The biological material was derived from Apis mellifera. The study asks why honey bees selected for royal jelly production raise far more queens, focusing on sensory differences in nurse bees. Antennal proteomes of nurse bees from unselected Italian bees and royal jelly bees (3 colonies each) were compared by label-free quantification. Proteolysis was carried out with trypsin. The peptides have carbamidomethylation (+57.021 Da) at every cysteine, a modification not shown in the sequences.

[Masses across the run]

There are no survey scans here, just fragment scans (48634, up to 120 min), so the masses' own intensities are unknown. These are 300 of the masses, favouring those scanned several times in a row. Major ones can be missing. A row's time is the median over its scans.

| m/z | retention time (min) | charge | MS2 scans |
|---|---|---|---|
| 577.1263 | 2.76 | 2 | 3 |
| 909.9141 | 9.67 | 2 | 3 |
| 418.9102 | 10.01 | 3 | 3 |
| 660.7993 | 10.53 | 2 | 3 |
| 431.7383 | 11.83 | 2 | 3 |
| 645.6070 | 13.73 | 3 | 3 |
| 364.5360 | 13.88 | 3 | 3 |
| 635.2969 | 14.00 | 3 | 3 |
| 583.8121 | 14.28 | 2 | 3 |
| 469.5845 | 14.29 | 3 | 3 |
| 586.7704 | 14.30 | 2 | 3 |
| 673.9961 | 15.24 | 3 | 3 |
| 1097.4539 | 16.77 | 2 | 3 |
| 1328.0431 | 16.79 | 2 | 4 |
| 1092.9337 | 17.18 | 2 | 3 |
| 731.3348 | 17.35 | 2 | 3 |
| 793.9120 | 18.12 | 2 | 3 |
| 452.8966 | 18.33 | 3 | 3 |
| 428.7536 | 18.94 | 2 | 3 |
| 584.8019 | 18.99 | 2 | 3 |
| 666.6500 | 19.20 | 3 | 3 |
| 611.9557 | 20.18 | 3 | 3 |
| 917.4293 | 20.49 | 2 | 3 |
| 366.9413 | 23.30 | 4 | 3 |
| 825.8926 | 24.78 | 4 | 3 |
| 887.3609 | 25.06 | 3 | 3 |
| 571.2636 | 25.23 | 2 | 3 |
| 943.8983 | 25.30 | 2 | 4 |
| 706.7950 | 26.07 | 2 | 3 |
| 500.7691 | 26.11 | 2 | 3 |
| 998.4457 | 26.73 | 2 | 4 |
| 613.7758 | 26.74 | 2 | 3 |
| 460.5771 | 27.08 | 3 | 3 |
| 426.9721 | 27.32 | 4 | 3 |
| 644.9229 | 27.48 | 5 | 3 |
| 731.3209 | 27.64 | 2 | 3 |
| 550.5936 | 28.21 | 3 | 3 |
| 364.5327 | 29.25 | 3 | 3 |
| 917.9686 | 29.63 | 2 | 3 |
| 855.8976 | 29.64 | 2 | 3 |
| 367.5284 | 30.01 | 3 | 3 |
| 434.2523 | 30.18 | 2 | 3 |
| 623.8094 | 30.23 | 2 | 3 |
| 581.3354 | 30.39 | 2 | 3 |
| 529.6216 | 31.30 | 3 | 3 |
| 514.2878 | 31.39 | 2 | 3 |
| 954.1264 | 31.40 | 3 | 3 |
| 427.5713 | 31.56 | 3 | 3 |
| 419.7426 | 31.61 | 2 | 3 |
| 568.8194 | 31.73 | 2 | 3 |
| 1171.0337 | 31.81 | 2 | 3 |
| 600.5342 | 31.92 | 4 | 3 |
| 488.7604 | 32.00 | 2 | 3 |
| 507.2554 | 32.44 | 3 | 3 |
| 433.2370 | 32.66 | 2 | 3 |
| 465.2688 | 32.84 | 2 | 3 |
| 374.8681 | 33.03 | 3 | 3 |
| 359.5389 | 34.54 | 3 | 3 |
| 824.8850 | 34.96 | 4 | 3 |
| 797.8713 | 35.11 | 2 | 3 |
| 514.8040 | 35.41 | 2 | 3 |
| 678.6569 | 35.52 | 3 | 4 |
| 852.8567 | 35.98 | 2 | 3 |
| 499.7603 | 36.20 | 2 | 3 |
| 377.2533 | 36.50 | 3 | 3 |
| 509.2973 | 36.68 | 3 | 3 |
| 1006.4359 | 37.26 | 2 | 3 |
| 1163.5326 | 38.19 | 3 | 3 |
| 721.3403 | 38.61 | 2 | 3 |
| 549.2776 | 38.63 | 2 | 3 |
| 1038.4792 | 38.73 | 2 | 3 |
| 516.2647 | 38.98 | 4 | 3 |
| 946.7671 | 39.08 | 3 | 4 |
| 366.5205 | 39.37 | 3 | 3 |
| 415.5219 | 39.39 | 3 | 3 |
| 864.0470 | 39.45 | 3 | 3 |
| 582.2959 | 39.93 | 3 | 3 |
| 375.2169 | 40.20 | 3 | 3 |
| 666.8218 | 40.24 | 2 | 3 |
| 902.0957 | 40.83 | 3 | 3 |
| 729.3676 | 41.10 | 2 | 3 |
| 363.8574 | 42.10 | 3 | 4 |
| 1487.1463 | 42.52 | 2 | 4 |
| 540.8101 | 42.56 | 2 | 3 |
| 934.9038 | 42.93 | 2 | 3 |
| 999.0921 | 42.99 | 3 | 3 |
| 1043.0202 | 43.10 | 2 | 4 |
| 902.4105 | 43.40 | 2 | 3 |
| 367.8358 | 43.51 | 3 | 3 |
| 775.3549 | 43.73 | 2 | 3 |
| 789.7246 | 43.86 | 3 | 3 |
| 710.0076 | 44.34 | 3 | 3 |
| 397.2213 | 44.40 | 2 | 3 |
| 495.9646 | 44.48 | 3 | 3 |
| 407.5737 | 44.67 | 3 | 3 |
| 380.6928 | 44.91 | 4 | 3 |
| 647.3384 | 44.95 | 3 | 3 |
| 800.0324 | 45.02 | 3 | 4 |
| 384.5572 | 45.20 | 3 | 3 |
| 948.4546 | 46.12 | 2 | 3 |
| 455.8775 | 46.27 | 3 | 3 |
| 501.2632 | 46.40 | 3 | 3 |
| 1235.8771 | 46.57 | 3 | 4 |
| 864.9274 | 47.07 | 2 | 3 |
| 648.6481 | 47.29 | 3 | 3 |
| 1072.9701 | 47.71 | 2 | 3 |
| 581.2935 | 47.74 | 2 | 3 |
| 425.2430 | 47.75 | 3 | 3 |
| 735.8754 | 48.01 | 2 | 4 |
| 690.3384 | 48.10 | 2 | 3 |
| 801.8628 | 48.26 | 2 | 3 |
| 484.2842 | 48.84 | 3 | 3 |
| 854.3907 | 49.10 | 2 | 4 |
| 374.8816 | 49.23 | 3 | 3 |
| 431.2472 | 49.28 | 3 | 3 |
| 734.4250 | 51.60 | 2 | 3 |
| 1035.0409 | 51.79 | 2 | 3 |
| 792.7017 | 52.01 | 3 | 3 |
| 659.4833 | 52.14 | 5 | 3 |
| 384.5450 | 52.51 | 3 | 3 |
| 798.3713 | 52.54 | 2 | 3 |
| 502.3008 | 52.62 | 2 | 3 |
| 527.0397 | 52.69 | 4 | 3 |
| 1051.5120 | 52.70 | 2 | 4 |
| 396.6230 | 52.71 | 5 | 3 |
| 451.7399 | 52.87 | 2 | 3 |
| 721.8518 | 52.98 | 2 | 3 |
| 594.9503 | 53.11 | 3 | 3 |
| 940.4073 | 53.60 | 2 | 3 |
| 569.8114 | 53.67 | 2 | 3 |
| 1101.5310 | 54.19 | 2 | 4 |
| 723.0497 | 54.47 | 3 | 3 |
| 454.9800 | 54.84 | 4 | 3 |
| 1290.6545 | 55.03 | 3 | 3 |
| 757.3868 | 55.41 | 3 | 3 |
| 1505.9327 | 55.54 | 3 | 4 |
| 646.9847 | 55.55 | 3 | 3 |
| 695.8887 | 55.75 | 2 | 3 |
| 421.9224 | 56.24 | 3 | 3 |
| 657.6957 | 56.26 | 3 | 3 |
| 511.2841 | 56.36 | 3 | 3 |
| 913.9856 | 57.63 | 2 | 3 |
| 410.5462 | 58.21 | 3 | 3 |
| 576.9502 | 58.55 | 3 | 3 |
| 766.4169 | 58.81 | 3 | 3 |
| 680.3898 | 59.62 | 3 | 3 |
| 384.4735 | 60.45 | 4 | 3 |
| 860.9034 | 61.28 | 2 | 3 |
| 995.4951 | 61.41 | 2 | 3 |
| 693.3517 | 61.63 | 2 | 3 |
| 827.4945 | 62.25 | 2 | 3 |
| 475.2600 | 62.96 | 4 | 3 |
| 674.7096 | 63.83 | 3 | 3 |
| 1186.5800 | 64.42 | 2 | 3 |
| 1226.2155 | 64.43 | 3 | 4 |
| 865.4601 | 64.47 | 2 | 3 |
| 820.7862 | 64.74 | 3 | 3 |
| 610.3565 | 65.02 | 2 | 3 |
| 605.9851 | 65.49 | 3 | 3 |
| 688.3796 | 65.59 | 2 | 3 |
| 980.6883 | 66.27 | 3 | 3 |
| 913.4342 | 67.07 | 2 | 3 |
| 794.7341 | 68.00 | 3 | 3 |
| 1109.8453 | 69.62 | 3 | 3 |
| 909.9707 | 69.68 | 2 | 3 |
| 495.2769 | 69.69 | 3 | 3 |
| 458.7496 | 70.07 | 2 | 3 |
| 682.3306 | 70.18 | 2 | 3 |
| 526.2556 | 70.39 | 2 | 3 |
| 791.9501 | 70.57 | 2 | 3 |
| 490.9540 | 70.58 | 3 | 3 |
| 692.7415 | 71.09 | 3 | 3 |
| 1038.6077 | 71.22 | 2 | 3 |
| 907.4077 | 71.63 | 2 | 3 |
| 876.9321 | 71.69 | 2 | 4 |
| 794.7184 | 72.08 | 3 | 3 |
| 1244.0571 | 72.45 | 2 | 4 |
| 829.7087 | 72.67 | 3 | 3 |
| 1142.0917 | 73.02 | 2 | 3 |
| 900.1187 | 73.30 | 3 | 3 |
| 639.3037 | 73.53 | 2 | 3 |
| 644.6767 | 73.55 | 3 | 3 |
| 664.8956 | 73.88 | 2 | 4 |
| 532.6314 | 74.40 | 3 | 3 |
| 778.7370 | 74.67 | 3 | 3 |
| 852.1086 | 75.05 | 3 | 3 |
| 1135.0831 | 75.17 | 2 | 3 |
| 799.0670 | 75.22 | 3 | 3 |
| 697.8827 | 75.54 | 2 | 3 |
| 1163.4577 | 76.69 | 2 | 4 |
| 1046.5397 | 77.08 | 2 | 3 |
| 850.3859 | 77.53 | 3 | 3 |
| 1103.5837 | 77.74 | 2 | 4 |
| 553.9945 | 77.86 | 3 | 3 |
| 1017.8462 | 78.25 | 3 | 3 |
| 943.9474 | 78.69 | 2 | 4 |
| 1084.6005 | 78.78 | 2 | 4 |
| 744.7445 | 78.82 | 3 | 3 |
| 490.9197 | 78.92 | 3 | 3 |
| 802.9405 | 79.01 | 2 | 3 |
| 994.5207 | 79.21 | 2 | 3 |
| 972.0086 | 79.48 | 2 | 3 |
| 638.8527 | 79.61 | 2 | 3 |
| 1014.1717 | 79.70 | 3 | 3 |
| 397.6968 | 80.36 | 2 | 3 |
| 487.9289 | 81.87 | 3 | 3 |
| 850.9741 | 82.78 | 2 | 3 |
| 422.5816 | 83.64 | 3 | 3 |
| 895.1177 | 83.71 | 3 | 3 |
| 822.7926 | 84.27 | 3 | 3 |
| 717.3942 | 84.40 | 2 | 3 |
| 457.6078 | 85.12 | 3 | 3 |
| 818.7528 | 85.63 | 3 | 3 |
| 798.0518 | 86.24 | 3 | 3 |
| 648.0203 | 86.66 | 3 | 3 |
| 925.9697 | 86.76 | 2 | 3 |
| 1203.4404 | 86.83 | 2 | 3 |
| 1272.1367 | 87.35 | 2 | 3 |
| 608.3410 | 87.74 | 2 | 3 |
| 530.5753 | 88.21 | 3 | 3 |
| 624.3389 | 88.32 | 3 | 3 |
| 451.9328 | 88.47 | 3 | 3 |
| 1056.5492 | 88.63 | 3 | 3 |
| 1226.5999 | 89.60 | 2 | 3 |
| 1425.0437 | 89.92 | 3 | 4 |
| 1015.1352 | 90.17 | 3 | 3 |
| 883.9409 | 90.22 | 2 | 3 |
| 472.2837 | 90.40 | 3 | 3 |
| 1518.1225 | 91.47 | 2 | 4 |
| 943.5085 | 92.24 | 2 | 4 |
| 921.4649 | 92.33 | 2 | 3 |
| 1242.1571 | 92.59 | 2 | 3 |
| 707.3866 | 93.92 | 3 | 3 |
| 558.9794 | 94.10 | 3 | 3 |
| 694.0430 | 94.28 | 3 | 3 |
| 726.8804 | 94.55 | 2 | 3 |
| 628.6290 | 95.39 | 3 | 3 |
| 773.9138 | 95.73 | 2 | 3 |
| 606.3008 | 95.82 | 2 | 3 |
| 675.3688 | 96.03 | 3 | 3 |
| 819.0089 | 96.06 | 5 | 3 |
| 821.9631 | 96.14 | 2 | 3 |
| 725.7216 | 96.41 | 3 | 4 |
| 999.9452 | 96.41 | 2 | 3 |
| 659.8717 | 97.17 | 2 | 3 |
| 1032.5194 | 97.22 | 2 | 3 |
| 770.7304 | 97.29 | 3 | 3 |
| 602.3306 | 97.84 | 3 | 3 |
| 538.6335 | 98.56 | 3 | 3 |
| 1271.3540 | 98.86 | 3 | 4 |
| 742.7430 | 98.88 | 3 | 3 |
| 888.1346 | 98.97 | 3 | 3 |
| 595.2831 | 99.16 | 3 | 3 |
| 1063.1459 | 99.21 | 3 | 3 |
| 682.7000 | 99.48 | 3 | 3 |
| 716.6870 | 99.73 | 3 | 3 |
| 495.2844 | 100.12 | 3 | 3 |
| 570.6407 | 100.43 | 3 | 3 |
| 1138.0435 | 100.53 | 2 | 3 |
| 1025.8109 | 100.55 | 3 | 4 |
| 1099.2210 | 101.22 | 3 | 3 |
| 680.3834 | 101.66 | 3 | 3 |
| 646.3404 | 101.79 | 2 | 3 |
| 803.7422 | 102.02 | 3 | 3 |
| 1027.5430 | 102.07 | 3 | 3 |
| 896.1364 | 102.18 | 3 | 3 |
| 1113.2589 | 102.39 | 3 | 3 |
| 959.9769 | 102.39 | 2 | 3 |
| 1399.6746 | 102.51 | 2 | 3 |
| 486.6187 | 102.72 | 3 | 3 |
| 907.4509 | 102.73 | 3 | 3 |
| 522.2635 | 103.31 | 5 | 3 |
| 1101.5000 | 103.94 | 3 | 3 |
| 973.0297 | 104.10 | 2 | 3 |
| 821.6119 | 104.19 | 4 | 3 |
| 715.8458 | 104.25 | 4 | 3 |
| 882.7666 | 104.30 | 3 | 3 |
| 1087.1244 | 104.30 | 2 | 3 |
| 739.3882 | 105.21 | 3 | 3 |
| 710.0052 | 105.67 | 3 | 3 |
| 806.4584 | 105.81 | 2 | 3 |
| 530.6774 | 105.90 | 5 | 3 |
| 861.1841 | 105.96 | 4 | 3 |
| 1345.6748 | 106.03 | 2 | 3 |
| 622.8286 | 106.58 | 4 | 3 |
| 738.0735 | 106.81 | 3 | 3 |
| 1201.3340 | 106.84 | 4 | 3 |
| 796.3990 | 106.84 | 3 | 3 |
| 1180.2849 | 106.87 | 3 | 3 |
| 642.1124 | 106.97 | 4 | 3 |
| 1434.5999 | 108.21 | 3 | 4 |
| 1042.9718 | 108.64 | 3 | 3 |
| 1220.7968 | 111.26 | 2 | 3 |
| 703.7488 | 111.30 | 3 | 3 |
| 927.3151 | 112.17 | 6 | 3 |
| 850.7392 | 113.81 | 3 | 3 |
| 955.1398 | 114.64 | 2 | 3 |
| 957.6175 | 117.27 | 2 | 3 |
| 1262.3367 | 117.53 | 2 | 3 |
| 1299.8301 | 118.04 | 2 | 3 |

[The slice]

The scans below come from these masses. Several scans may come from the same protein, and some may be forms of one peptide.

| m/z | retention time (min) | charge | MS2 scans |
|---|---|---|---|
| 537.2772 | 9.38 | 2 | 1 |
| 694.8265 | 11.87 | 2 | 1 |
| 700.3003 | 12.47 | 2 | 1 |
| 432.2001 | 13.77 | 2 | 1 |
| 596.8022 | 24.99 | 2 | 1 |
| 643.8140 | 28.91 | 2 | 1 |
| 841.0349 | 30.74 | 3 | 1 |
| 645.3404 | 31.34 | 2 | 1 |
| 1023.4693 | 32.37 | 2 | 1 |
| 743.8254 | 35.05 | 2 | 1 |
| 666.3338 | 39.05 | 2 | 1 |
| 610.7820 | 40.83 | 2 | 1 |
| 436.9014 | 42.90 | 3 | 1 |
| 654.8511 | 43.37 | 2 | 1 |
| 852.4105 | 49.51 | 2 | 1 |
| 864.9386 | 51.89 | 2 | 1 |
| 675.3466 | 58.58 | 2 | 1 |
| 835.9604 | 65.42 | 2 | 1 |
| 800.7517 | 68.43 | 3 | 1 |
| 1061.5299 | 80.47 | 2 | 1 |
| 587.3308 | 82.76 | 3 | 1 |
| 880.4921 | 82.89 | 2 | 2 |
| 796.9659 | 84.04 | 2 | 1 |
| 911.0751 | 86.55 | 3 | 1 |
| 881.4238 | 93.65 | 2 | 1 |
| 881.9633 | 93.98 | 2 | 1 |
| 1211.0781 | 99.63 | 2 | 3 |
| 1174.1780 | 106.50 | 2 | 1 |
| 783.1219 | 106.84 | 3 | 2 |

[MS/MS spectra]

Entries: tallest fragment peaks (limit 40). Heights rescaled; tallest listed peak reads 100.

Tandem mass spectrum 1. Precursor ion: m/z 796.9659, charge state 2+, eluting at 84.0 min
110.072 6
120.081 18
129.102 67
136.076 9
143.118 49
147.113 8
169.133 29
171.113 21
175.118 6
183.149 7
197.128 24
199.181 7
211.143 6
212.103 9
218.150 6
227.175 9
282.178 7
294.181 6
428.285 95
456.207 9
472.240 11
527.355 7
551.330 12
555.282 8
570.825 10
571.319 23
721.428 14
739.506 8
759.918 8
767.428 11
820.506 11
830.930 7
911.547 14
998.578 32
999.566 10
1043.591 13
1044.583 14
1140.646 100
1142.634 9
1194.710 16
Peak annotations: 147.113 is y1, 218.150 is y2, 428.285 is y4, 527.355 is y5, 739.506 is y7, 911.547 is y9, 998.578 is y10, 1194.710 is y12, 171.113 is b2, 129.102 is y1-18, 143.118 is a2, 282.178 is internal PLA, 456.207 is internal PVSGD
Rank 1: GILDPVSGDVLVPLAK (99%)

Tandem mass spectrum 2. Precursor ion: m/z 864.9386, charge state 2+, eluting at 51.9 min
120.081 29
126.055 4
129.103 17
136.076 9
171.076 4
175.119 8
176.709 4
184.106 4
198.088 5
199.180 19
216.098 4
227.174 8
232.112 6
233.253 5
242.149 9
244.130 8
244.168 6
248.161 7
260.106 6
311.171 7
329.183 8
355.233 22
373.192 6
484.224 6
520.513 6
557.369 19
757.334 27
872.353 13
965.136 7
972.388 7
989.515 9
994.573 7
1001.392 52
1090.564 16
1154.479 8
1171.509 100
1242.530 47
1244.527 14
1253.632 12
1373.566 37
Peak annotations: 248.161 is y2, 557.369 is y5, 989.515 is y9, 1090.564 is y10, 1253.632 is y11, 216.098 is b2, 329.183 is b3, 129.103 is y1-18, 198.088 is b2-18, 311.171 is b3-18, 120.081 is imm(F), 136.076 is imm(Y)
Rank 1: QSIFYTTDESPLVTK (99%)
Another precursor seems to contribute: LLQMAGIEDCYTSAR, charge 2, m/z 864.41; its peaks: 175.119 is y1, 227.174 is b2, 355.233 is b3, 757.334 is y6, 872.353 is y7, 1171.509 is y10

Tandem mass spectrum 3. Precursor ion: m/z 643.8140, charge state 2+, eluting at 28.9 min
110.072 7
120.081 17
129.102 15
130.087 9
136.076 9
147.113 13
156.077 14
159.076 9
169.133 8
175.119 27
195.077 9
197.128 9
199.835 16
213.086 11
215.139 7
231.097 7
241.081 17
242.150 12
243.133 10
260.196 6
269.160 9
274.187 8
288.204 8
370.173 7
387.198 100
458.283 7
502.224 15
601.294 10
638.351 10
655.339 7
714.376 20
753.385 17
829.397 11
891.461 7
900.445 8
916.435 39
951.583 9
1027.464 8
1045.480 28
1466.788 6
Peak annotations: 175.119 is y1, 387.198 is y3, 502.224 is y4, 601.294 is y5, 714.376 is y6, 829.397 is y7, 916.435 is y8, 1045.480 is y9, 242.150 is b3, 370.173 is y3-17, 1027.464 is y9-18, 213.086 is internal DP, 215.139 is internal IE-28, 243.133 is internal IE
Rank 1: GAIESDLVDPDR (99%)

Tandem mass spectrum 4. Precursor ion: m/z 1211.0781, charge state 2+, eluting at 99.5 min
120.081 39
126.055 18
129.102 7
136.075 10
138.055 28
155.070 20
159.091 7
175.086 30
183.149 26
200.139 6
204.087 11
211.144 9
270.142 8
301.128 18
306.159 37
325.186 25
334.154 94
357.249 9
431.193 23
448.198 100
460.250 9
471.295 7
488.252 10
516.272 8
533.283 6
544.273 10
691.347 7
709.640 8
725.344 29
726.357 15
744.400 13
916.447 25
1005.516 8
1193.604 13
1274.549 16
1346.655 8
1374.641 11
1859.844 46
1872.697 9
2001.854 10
Peak annotations: 357.249 is y3, 471.295 is y4, 744.400 is y6, 916.447 is y8, 1274.549 is y11, 334.154 is b2, 448.198 is b3, 129.102 is y1-18, 306.159 is a2, 183.149 is internal IP-28, 211.144 is internal IP, 301.128 is internal WN, 325.186 is internal NIP, 488.252 is internal PLNY, 120.081 is imm(F), 136.075 is imm(Y), 159.091 is imm(W)
Rank 1: FWNIPLNYVNEDGDWSNPIK (90%)

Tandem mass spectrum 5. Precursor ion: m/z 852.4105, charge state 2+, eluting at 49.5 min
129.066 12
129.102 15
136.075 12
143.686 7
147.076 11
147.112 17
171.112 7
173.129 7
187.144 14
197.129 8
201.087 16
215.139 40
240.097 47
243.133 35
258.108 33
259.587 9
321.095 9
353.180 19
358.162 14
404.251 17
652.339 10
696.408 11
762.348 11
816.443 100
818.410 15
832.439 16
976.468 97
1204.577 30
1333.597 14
Peak annotations: 147.112 is y1, 404.251 is y4, 816.443 is y8, 976.468 is y9, 1204.577 is y11, 258.108 is b2, 129.102 is y1-18, 240.097 is b2-18, 353.180 is b3-18, 215.139 is internal LE-28, 243.133 is internal LE, 358.162 is internal LED
Rank 1: EQLEDICPSLDASVK (90%)

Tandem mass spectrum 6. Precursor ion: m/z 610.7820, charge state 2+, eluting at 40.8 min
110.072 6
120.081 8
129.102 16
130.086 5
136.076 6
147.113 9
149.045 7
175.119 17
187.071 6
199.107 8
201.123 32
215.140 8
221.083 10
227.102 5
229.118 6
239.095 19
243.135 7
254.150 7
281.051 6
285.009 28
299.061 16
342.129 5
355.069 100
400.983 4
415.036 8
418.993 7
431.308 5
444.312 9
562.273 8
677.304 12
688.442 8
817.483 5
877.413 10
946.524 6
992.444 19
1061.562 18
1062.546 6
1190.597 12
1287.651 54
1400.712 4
Peak annotations: 175.119 is y1, 562.273 is y4, 677.304 is y5, 877.413 is y7, 992.444 is y8, 229.118 is b2, 201.123 is a2
Rank 1: DIDSIDSNWR (99%)

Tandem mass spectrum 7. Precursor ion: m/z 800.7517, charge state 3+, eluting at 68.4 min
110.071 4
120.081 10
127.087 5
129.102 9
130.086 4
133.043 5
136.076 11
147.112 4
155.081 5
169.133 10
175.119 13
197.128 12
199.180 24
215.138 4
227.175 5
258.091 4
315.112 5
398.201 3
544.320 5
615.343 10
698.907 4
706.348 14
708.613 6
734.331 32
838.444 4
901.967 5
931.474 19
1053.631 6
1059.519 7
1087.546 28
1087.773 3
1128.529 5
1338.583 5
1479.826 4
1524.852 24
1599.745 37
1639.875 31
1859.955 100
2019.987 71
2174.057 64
Peak annotations: 175.119 is y1, 544.320 is y5, 1053.631 is y10, 1524.852 is y14, 1639.875 is y15, 901.967 is y16(2+), 1859.955 is y17, 2019.987 is y18, 706.348 is y19(3+), 2174.057 is y20, 1087.546 is y20(2+), 227.175 is b2, 199.180 is a2, 127.087 is internal GP-28, 155.081 is internal GP, 169.133 is internal PV-28, 197.128 is internal PV, 258.091 is internal PC, 315.112 is internal GPC, 133.043 is imm(C(cam)), 136.076 is imm(Y)
Rank 1: LLGPCGYDEEGRPVSLLGAIQR (90%)

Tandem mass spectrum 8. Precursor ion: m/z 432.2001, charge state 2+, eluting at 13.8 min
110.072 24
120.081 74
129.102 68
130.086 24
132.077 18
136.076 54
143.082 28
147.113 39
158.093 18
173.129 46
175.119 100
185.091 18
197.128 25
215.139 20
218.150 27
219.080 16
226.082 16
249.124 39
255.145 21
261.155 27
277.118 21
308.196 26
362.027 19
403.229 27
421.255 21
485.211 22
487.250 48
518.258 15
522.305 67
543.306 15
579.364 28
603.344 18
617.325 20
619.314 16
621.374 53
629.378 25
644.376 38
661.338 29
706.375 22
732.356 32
Peak annotations: 175.119 is y1, 403.229 is y3, 518.258 is y4, 617.325 is y5, 732.356 is y6, 158.093 is y1-17, 219.080 is a2
Rank 1: MDVDVER (99%)

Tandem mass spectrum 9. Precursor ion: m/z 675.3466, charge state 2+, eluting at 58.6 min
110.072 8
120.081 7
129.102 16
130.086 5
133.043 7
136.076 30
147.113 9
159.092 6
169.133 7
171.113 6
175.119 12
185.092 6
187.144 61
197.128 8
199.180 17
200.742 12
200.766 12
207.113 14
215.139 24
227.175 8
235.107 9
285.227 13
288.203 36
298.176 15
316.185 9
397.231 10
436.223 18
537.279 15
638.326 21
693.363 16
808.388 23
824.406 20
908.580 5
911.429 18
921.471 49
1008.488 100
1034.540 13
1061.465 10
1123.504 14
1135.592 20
Peak annotations: 175.119 is y1, 537.279 is y5, 638.326 is y6, 824.406 is y7, 911.429 is y8, 1008.488 is y9, 1123.504 is y10, 227.175 is b2, 199.180 is a2, 120.081 is imm(F), 159.092 is imm(W)
Rank 1: ILDPSWTGTFGR (99%)
Another precursor seems to contribute: TLTILDSGIGMTK, charge 2, m/z 675.37; its peaks: 147.113 is y1, 215.139 is b2, 316.185 is b3, 436.223 is y4, 693.363 is y7, 808.388 is y8, 921.471 is y9

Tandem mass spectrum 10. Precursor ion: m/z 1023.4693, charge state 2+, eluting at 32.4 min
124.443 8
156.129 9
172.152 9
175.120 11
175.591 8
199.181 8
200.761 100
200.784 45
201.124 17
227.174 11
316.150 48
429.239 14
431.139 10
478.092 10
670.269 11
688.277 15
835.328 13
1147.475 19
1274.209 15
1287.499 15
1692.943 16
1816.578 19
Peak annotations: 175.120 is y1, 1147.475 is y13, 201.124 is b2, 316.150 is b3, 429.239 is b4
Rank 1: SLDLVNEQGGGGAAVDDDASR (90%)

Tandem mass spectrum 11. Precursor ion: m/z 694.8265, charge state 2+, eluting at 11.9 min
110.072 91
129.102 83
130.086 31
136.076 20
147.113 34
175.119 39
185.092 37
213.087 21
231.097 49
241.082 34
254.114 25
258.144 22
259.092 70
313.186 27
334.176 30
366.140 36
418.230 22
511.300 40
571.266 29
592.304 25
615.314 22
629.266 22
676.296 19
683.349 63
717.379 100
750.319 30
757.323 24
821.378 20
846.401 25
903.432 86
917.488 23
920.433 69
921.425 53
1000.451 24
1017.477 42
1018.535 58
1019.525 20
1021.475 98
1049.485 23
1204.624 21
Peak annotations: 147.113 is y1, 511.300 is y4, 683.349 is y6, 903.432 is y8, 1017.477 is y9, 259.092 is b2, 129.102 is y1-18, 130.086 is y1-17, 258.144 is y2-17, 1000.451 is y9-17, 241.082 is b2-18, 231.097 is a2, 110.072 is imm(H), 136.076 is imm(Y)
Rank 1: EELNGYGDHVQK (99%)

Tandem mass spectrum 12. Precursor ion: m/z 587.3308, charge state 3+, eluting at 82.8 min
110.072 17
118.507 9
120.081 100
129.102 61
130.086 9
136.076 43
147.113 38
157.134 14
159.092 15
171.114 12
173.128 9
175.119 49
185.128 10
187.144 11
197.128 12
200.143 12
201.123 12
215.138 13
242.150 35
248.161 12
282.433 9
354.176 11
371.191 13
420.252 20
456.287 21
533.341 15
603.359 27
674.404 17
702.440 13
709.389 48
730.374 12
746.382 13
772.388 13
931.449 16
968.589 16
Peak annotations: 175.119 is y1, 456.287 is y4, 603.359 is y5, 702.440 is y6, 242.150 is b2, 371.191 is b3, 709.389 is b6, 157.134 is internal AL-28, 173.128 is internal TV-28, 185.128 is internal AL, 201.123 is internal TV, 120.081 is imm(F)
Rank 1: IQEIQPTFTVFPALR (99%)

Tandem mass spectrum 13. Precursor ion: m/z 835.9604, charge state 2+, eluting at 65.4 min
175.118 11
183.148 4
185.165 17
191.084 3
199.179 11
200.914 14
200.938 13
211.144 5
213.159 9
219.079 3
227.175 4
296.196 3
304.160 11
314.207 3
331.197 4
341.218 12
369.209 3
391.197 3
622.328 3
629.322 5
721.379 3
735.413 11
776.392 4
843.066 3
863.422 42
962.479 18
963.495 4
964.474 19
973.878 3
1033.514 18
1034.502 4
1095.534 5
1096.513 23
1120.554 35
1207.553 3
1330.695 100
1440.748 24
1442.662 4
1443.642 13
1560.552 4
Peak annotations: 175.118 is y1, 304.160 is y2, 629.322 is y5, 776.392 is y6, 863.422 is y7, 1120.554 is y10, 1330.695 is y12, 213.159 is b2, 341.218 is b3, 1440.748 is y13-18, 185.165 is a2, 183.148 is internal PL-28, 211.144 is internal PL, 369.209 is internal PLSA
Rank 1: LVQPLSAVSFPVEER (99%)
Another precursor seems to contribute: IISMQMGGDLGQVYR, charge 2, m/z 834.42; its peaks: 227.175 is b2, 314.207 is b3, 622.328 is y5, 735.413 is y6, 964.474 is y9

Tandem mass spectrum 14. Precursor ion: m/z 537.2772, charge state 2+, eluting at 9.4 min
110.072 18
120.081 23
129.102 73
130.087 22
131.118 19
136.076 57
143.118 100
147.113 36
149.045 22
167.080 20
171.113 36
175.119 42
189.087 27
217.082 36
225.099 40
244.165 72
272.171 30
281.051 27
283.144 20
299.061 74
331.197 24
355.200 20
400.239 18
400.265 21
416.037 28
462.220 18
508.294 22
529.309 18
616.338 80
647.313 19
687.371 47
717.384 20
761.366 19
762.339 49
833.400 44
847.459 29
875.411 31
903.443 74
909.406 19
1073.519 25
Peak annotations: 147.113 is y1, 244.165 is y2, 687.371 is y7, 903.443 is y9, 171.113 is b2, 129.102 is y1-18, 130.087 is y1-17, 355.200 is y3-18, 143.118 is a2
Rank 1: AVSEATAAEPK (99%)

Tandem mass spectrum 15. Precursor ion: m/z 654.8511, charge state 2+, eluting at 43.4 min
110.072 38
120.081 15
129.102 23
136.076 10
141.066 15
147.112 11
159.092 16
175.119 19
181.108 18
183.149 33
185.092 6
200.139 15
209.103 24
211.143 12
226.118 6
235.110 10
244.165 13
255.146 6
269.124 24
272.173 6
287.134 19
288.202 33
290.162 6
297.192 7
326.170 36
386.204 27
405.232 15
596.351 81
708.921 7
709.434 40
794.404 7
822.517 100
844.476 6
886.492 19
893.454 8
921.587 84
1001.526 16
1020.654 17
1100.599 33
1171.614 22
Peak annotations: 175.119 is y1, 288.202 is y2, 886.492 is y7, 1001.526 is y8, 1100.599 is y9, 209.103 is b2, 386.204 is y3-17, 290.162 is b3-18, 181.108 is a2, 110.072 is imm(H)
Rank 1: HAVDLLEQDIR (99%)
Another precursor seems to contribute: GTQVVIIPAGVPR, charge 2, m/z 653.90; its peaks: 272.173 is y2, 287.134 is b3, 596.351 is y6, 709.434 is y7, 822.517 is y8, 921.587 is y9, 1020.654 is y10

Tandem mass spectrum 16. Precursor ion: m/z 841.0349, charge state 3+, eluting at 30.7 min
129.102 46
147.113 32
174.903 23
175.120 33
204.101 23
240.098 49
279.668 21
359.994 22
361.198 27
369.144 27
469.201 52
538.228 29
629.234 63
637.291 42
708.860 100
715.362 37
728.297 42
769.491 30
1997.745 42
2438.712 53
Peak annotations: nothing assigned
Rank 1: unidentified

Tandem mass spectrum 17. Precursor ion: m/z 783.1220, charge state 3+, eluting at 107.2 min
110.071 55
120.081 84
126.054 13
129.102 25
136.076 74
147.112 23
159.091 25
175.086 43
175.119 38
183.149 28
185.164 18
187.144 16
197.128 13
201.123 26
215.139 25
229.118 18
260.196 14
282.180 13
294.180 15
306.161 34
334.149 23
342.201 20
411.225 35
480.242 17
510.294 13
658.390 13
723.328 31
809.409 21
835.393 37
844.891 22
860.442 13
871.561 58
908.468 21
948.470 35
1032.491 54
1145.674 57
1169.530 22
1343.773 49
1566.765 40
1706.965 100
Peak annotations: 147.112 is y1, 260.196 is y2, 871.561 is y9, 1706.965 is y17, 229.118 is b2, 342.201 is b3, 129.102 is y1-18, 510.294 is b5-18, 201.123 is a2, 480.242 is internal PPGID
Rank 1: IDIVSLPPGIDENIGSLGLIALK (90%)

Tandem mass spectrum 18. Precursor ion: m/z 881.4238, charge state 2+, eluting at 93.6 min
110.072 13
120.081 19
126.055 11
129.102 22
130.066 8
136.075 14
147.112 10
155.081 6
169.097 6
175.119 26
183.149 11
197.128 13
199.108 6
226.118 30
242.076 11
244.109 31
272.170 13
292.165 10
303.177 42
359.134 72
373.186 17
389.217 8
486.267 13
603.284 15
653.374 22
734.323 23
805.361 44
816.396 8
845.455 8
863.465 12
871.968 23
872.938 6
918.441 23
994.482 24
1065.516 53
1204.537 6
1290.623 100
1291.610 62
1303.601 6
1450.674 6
Peak annotations: 175.119 is y1, 303.177 is y2, 603.284 is y5, 734.323 is y6, 805.361 is y7, 918.441 is y8, 1065.516 is y9, 1290.623 is y11, 244.109 is b2, 359.134 is b3, 226.118 is internal PQ, 373.186 is internal PQF, 389.217 is internal QFL, 486.267 is internal LPQF, 120.081 is imm(F)
Rank 1: GWDLPQFLAMGQDQR (99%)

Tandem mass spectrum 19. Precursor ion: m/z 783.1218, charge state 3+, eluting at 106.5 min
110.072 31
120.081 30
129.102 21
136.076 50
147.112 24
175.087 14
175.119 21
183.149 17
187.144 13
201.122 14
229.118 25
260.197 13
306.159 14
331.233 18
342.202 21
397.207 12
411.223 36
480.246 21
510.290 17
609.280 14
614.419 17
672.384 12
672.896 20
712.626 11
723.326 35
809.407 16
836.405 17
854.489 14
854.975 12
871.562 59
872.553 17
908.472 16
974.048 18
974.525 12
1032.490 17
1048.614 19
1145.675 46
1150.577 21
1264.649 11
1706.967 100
The same precursor as scan 17. Shared peaks include scan 17's b2, b3, y1, y2, y9 and y17.
Peak annotations: 147.112 is y1, 260.197 is y2, 331.233 is y3, 614.419 is y6, 871.562 is y9, 1706.967 is y17, 229.118 is b2, 342.202 is b3, 129.102 is y1-18, 510.290 is b5-18, 201.122 is a2, 480.246 is internal PPGID
Rank 1: IDIVSLPPGIDENIGSLGLIALK (90%)

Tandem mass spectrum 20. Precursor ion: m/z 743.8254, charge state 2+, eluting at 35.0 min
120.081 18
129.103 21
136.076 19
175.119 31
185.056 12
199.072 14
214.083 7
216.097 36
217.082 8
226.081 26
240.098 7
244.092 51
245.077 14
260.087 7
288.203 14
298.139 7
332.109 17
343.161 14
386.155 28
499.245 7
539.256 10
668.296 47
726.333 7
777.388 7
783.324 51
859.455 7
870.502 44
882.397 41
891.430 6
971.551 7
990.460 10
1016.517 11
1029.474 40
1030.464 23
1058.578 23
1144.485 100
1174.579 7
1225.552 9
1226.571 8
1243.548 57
Peak annotations: 175.119 is y1, 539.256 is y4, 668.296 is y5, 783.324 is y6, 882.397 is y7, 1029.474 is y8, 1144.485 is y9, 1243.548 is y10, 244.092 is b2, 343.161 is b3, 1225.552 is y10-18, 226.081 is b2-18, 216.097 is a2, 199.072 is internal ES-18, 217.082 is internal ES, 245.077 is internal DE, 332.109 is internal DES, 120.081 is imm(F), 136.076 is imm(Y)
Rank 1: NEVDFVDESYNR (99%)

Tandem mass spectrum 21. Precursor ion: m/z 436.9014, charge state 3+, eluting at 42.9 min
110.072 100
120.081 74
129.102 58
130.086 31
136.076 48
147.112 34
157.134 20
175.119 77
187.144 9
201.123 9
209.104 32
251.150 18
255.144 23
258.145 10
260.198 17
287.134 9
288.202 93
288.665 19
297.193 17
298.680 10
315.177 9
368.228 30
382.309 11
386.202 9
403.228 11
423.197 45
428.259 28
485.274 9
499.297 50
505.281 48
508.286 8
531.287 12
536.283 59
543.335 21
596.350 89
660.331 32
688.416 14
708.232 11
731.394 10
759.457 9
The same neutral mass as scan 15, in a different charge state and at about the same time. Recurring here: that scan's b2, y1 and y2.
Peak annotations: 175.119 is y1, 288.202 is y2, 403.228 is y3, 531.287 is y4, 660.331 is y5, 209.104 is b2, 423.197 is b4, 536.283 is b5, 386.202 is y3-17, 508.286 is a5, 110.072 is imm(H)
Rank 1: HAVDLLEQDIR (99%)
Another precursor seems to contribute: GTQVVIIPAGVPR, charge 3, m/z 436.27; its peaks: 287.134 is b3, 428.259 is y4, 485.274 is b5, 499.297 is y5, 596.350 is y6

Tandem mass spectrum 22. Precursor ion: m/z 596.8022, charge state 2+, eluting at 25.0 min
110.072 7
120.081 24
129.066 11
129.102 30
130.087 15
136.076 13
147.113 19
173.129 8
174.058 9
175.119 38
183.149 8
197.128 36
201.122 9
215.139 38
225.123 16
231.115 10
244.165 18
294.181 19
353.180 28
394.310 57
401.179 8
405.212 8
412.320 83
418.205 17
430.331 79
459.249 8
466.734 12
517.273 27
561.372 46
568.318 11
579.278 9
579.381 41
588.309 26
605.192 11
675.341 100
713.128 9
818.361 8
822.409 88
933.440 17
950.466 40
Peak annotations: 175.119 is y1, 418.205 is y3, 517.273 is y4, 588.309 is y5, 675.341 is y6, 822.409 is y7, 950.466 is y8, 401.179 is y3-17, 933.440 is y8-17, 466.734 is y8-18(2+), 225.123 is b2-18, 353.180 is b3-18, 215.139 is a2, 405.212 is internal FSAV, 120.081 is imm(F)
Rank 1: EIQFSAVQDR (99%)

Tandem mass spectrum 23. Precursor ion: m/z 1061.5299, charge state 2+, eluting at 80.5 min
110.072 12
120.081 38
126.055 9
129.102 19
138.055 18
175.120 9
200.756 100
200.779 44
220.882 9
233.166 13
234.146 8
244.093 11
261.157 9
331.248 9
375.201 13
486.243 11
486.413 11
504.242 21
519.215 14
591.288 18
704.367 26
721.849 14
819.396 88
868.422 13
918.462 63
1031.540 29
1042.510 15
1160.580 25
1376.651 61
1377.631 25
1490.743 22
Peak annotations: 175.120 is y1, 819.396 is y7, 1376.651 is y12, 261.157 is b2, 375.201 is b3, 504.242 is b4, 486.243 is b4-18, 233.166 is a2, 519.215 is internal FNEQ, 120.081 is imm(F)
Rank 1: IFNEQISTLQQSLDEAER selected as M+1 (70%) / anything else (30%)

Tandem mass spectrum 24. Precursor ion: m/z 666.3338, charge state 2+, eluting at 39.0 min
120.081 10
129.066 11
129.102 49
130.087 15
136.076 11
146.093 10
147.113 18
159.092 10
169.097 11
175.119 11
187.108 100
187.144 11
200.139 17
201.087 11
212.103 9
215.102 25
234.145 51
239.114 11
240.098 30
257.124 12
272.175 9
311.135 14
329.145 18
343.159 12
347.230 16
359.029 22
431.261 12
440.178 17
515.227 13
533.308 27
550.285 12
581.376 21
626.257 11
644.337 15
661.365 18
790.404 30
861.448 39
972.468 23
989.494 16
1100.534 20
Peak annotations: 147.113 is y1, 234.145 is y2, 347.230 is y3, 533.308 is y4, 661.365 is y5, 790.404 is y6, 861.448 is y7, 989.494 is y8, 215.102 is b2, 343.159 is b3, 129.102 is y1-18, 130.087 is y1-17, 644.337 is y5-17, 972.468 is y8-17, 1100.534 is y9-17, 550.285 is y9-18(2+), 187.108 is a2, 201.087 is internal AE, 257.124 is internal QQ, 311.135 is internal QAE-18, 329.145 is internal QAE, 515.227 is internal AEQW, 159.092 is imm(W)
Rank 1: DVQQAEQWISK (99%)

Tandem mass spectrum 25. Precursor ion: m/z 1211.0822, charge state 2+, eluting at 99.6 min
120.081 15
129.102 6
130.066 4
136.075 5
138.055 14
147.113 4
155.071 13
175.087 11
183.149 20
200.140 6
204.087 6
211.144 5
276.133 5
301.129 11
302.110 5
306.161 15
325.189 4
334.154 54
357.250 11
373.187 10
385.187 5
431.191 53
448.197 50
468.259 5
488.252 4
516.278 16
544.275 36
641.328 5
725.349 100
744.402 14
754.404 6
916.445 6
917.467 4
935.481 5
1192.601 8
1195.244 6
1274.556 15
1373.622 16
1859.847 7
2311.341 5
The same precursor as scan 4 and at about the same time. Recurring here: scan 4's b2, b3, y3, y6, y8 and y11.
Peak annotations: 147.113 is y1, 357.250 is y3, 744.402 is y6, 916.445 is y8, 1274.556 is y11, 1373.622 is y12, 334.154 is b2, 448.197 is b3, 129.102 is y1-18, 754.404 is b6-17, 306.161 is a2, 325.189 is internal NIP, 488.252 is internal PLNY, 120.081 is imm(F), 136.075 is imm(Y)
Rank 1: FWNIPLNYVNEDGDWSNPIK (90%)

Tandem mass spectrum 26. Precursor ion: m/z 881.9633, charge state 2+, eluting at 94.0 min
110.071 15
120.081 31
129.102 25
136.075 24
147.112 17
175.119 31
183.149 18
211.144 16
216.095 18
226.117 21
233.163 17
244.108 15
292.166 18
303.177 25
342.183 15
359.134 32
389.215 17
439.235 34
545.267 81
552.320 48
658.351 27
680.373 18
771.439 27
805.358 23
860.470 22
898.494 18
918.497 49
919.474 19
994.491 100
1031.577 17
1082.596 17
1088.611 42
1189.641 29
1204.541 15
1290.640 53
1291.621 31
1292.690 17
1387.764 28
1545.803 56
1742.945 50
Peak annotations: 175.119 is y1, 545.267 is y5, 658.351 is y6, 771.439 is y7, 918.497 is y8, 1031.577 is y9, 1088.611 is y10, 1189.641 is y11, 1387.764 is y13, 233.163 is a2, 120.081 is imm(F)
Rank 1: LFDPTTGLFIIPGTDR (90%)

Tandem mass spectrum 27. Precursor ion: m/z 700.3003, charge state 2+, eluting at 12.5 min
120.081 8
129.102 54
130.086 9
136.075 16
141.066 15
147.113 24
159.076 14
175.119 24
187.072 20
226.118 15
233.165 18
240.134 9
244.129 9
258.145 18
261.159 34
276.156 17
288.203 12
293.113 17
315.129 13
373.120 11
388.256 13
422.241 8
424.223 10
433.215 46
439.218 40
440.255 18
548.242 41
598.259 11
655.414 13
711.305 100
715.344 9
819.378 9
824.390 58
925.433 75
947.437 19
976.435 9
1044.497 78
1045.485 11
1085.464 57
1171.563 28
Peak annotations: 175.119 is y1, 433.215 is y4, 548.242 is y5, 711.305 is y6, 824.390 is y7, 925.433 is y8, 1085.464 is y9, 187.072 is b2, 315.129 is b3, 598.259 is y10-18(2+), 159.076 is a2, 136.075 is imm(Y)
Rank 1: GEQCTLYDNSGR (99%)

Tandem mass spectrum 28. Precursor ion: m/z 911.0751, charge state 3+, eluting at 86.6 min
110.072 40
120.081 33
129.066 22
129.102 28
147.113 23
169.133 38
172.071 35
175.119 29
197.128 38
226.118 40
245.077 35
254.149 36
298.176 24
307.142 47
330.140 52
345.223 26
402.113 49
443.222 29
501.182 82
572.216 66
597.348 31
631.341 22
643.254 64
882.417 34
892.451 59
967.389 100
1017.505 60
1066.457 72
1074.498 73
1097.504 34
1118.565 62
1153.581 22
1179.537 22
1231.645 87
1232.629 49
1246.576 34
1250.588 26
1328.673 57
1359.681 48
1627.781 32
Peak annotations: 147.113 is y1, 307.142 is y2, 967.389 is y8, 330.140 is b3, 443.222 is b4, 129.102 is y1-18, 120.081 is imm(F)
Rank 1: NSQIMPQFSGAPVEFMTSDDIECK (60%) / anything else (40%)

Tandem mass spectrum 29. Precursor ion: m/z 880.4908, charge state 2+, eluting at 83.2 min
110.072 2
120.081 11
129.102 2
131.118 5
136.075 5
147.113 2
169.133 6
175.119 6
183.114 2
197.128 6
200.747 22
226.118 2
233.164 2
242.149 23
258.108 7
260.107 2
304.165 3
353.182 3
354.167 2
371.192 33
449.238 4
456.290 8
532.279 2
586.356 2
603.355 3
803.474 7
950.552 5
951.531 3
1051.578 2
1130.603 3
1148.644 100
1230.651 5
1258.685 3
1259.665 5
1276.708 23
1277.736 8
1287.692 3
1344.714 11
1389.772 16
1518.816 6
Same neutral mass as scan 12, in a different charge state and at about the same time. Shared peaks include scan 12's b2, b3, y1, y4 and y5.
Peak annotations: 175.119 is y1, 456.290 is y4, 603.355 is y5, 803.474 is y7, 950.552 is y8, 1051.578 is y9, 1148.644 is y10, 1276.708 is y11, 1389.772 is y12, 1518.816 is y13, 242.149 is b2, 371.192 is b3, 1258.685 is y11-18, 1259.665 is y11-17, 353.182 is b3-18, 354.167 is b3-17, 226.118 is internal QP, 258.108 is internal QE, 449.238 is internal TFTV, 120.081 is imm(F)
Rank 1: IQEIQPTFTVFPALR (99%)

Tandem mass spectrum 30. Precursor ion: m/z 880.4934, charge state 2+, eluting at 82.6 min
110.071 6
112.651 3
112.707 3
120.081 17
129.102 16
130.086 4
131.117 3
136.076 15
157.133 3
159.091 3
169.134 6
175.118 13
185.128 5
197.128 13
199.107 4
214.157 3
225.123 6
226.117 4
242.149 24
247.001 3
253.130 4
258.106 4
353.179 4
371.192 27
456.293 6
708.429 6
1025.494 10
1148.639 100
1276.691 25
Same neutral mass as scan 12, at another charge and at about the same time. Shared peaks include scan 12's b2, b3, y1 and y4.
Peak annotations: 175.118 is y1, 456.293 is y4, 1148.639 is y10, 1276.691 is y11, 242.149 is b2, 371.192 is b3, 225.123 is b2-17, 353.179 is b3-18, 214.157 is a2, 157.133 is internal AL-28, 185.128 is internal AL, 199.107 is internal PT, 226.117 is internal QP, 258.106 is internal QE, 120.081 is imm(F)
Rank 1: IQEIQPTFTVFPALR (90%)

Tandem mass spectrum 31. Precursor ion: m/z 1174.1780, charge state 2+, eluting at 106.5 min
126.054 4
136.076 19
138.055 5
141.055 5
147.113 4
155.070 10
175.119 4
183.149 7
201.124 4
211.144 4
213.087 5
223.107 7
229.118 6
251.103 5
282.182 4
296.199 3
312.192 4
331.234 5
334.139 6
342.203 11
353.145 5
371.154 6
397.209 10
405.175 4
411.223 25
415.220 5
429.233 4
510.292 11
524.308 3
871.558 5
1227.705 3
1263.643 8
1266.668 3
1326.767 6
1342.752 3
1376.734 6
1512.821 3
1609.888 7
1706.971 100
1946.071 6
Same neutral mass as scan 19, in a different charge state and at about the same time. The peaks in common include scan 19's b2, b3, y1, y3, y9 and y17.
Peak annotations: 147.113 is y1, 331.234 is y3, 871.558 is y9, 1342.752 is y13, 1706.971 is y17, 229.118 is b2, 342.203 is b3, 510.292 is b5-18, 201.124 is a2, 183.149 is internal LP-28, 211.144 is internal LP, 415.220 is internal DIVS
Rank 1: IDIVSLPPGIDENIGSLGLIALK (70%) / IDISVLPPGIDENIGSLGLIALK (20%)
Two adjacent residues could be the other way round.

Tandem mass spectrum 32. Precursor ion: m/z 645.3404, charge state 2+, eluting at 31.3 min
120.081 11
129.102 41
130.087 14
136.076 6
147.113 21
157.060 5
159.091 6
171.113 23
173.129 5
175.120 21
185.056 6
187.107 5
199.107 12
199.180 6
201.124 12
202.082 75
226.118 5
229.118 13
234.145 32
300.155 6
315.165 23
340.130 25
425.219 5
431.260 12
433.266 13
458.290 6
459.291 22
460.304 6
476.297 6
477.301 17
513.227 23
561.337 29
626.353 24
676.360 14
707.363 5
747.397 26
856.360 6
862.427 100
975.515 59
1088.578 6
Peak annotations: 175.120 is y1, 561.337 is y5, 676.360 is y6, 747.397 is y7, 862.427 is y8, 975.515 is y9, 1088.578 is y10, 202.082 is b2, 315.165 is b3, 185.056 is b2-17, 173.129 is internal VT-28, 187.107 is internal SV, 201.124 is internal VT, 229.118 is internal ID, 300.155 is internal IDA
Rank 1: SNLIDADSVTVR (99%)

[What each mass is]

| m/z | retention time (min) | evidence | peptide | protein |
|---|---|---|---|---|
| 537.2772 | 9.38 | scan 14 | AVSEATAAEPK | Microtubule-actin cross-linking factor 1 isoform X1 (A0A7M7MKD6) |
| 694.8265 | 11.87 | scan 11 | EELNGYGDHVQK | Microtubule-actin cross-linking factor 1 isoform X1 (A0A7M7MKD6) |
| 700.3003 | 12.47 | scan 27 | GEQCTLYDNSGR | Microtubule-actin cross-linking factor 1 isoform X1 (A0A7M7MKD6) |
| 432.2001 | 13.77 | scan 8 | MDVDVER | Microtubule-actin cross-linking factor 1 isoform X1 (A0A7M7MKD6) |
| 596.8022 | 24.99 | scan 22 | EIQFSAVQDR | Microtubule-actin cross-linking factor 1 isoform X1 (A0A7M7MKD6) |
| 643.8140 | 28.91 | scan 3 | GAIESDLVDPDR | Microtubule-actin cross-linking factor 1 isoform X1 (A0A7M7MKD6) |
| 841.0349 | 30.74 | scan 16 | not assigned | - |
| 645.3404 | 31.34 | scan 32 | SNLIDADSVTVR | Microtubule-actin cross-linking factor 1 isoform X1 (A0A7M7MKD6) |
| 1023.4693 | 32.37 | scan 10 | SLDLVNEQGGGGAAVDDDASR | Microtubule-actin cross-linking factor 1 isoform X1 (A0A7M7MKD6) |
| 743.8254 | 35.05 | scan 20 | NEVDFVDESYNR | Microtubule-actin cross-linking factor 1 isoform X1 (A0A7M7MKD6) |
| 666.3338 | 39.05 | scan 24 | DVQQAEQWISK | Microtubule-actin cross-linking factor 1 isoform X1 (A0A7M7MKD6) |
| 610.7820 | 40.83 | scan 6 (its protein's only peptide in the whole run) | DIDSIDSNWR | Beta-TrCP isoform X1 (A0A7M7R9P7) (rests on one peptide) |
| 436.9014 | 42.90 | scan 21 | HAVDLLEQDIR | Microtubule-actin cross-linking factor 1 isoform X1 (A0A7M7MKD6) |
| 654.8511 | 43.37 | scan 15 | HAVDLLEQDIR | Microtubule-actin cross-linking factor 1 isoform X1 (A0A7M7MKD6) |
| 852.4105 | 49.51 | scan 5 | EQLEDICPSLDASVK | Microtubule-actin cross-linking factor 1 isoform X1 (A0A7M7MKD6) |
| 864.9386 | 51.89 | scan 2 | QSIFYTTDESPLVTK | Thyrotropin-releasing hormone-degrading ectoenzyme isoform X1 (A0A7M7MKQ6) |
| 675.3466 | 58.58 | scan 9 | ILDPSWTGTFGR | Microtubule-actin cross-linking factor 1 isoform X1 (A0A7M7MKD6) |
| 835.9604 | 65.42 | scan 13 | LVQPLSAVSFPVEER | Microtubule-actin cross-linking factor 1 isoform X1 (A0A7M7MKD6) |
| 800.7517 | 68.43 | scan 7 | LLGPCGYDEEGRPVSLLGAIQR | Microtubule-actin cross-linking factor 1 isoform X1 (A0A7M7MKD6) |
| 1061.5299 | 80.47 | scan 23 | IFNEQISTLQQSLDEAER selected as M+1 (uncertain) | Microtubule-actin cross-linking factor 1 isoform X1 (A0A7M7MKD6), if the peptide is right |
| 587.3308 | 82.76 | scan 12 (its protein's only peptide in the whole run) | IQEIQPTFTVFPALR | UDP-glucuronosyltransferase 2B19 (A0A7M7GAH4) (rests on one peptide) |
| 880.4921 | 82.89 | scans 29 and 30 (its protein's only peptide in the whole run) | IQEIQPTFTVFPALR | UDP-glucuronosyltransferase 2B19 (A0A7M7GAH4) (rests on one peptide) |
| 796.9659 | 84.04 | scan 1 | GILDPVSGDVLVPLAK | Microtubule-actin cross-linking factor 1 isoform X1 (A0A7M7MKD6) |
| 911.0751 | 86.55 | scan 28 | NSQIMPQFSGAPVEFMTSDDIECK (uncertain) | Thyrotropin-releasing hormone-degrading ectoenzyme isoform X1 (A0A7M7MKQ6), if the peptide is right |
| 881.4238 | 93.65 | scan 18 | GWDLPQFLAMGQDQR | Microtubule-actin cross-linking factor 1 isoform X1 (A0A7M7MKD6) |
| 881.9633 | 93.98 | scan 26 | LFDPTTGLFIIPGTDR | Microtubule-actin cross-linking factor 1 isoform X1 (A0A7M7MKD6) |
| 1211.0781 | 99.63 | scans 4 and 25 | FWNIPLNYVNEDGDWSNPIK | Thyrotropin-releasing hormone-degrading ectoenzyme isoform X1 (A0A7M7MKQ6) |
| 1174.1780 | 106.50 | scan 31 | IDIVSLPPGIDENIGSLGLIALK (uncertain) | Thyrotropin-releasing hormone-degrading ectoenzyme isoform X1 (A0A7M7MKQ6), if the peptide is right |
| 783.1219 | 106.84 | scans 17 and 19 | IDIVSLPPGIDENIGSLGLIALK | Thyrotropin-releasing hormone-degrading ectoenzyme isoform X1 (A0A7M7MKQ6) |

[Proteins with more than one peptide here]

- Scans 1, 3, 5, 7, 8, 9, 10, 11, 13, 14, 15, 18, 20, 21, 22, 24, 26, 27 and 32: 18 peptides of Microtubule-actin cross-linking factor 1 isoform X1 (LOC408779, A0A7M7MKD6). These scans cover residues 469-479, 528-542, 718-727, 779-789, 820-831, 871-882, 950-964, 1249-1260, 1306-1320, 1574-1595, 2151-2166, 2578-2593, 2651-2662, 3154-3160, 4659-4670, 5095-5106, 5599-5609 and 5645-5665 of its 8249 residues. Scan 23 may belong here too.
- Scans 2, 4, 17, 19 and 25: 3 peptides of Thyrotropin-releasing hormone-degrading ectoenzyme isoform X1 (LOC724612, A0A7M7MKQ6). These scans cover residues 457-494 and 688-707 of its 1074 residues. Scans 28 and 31 may belong here too.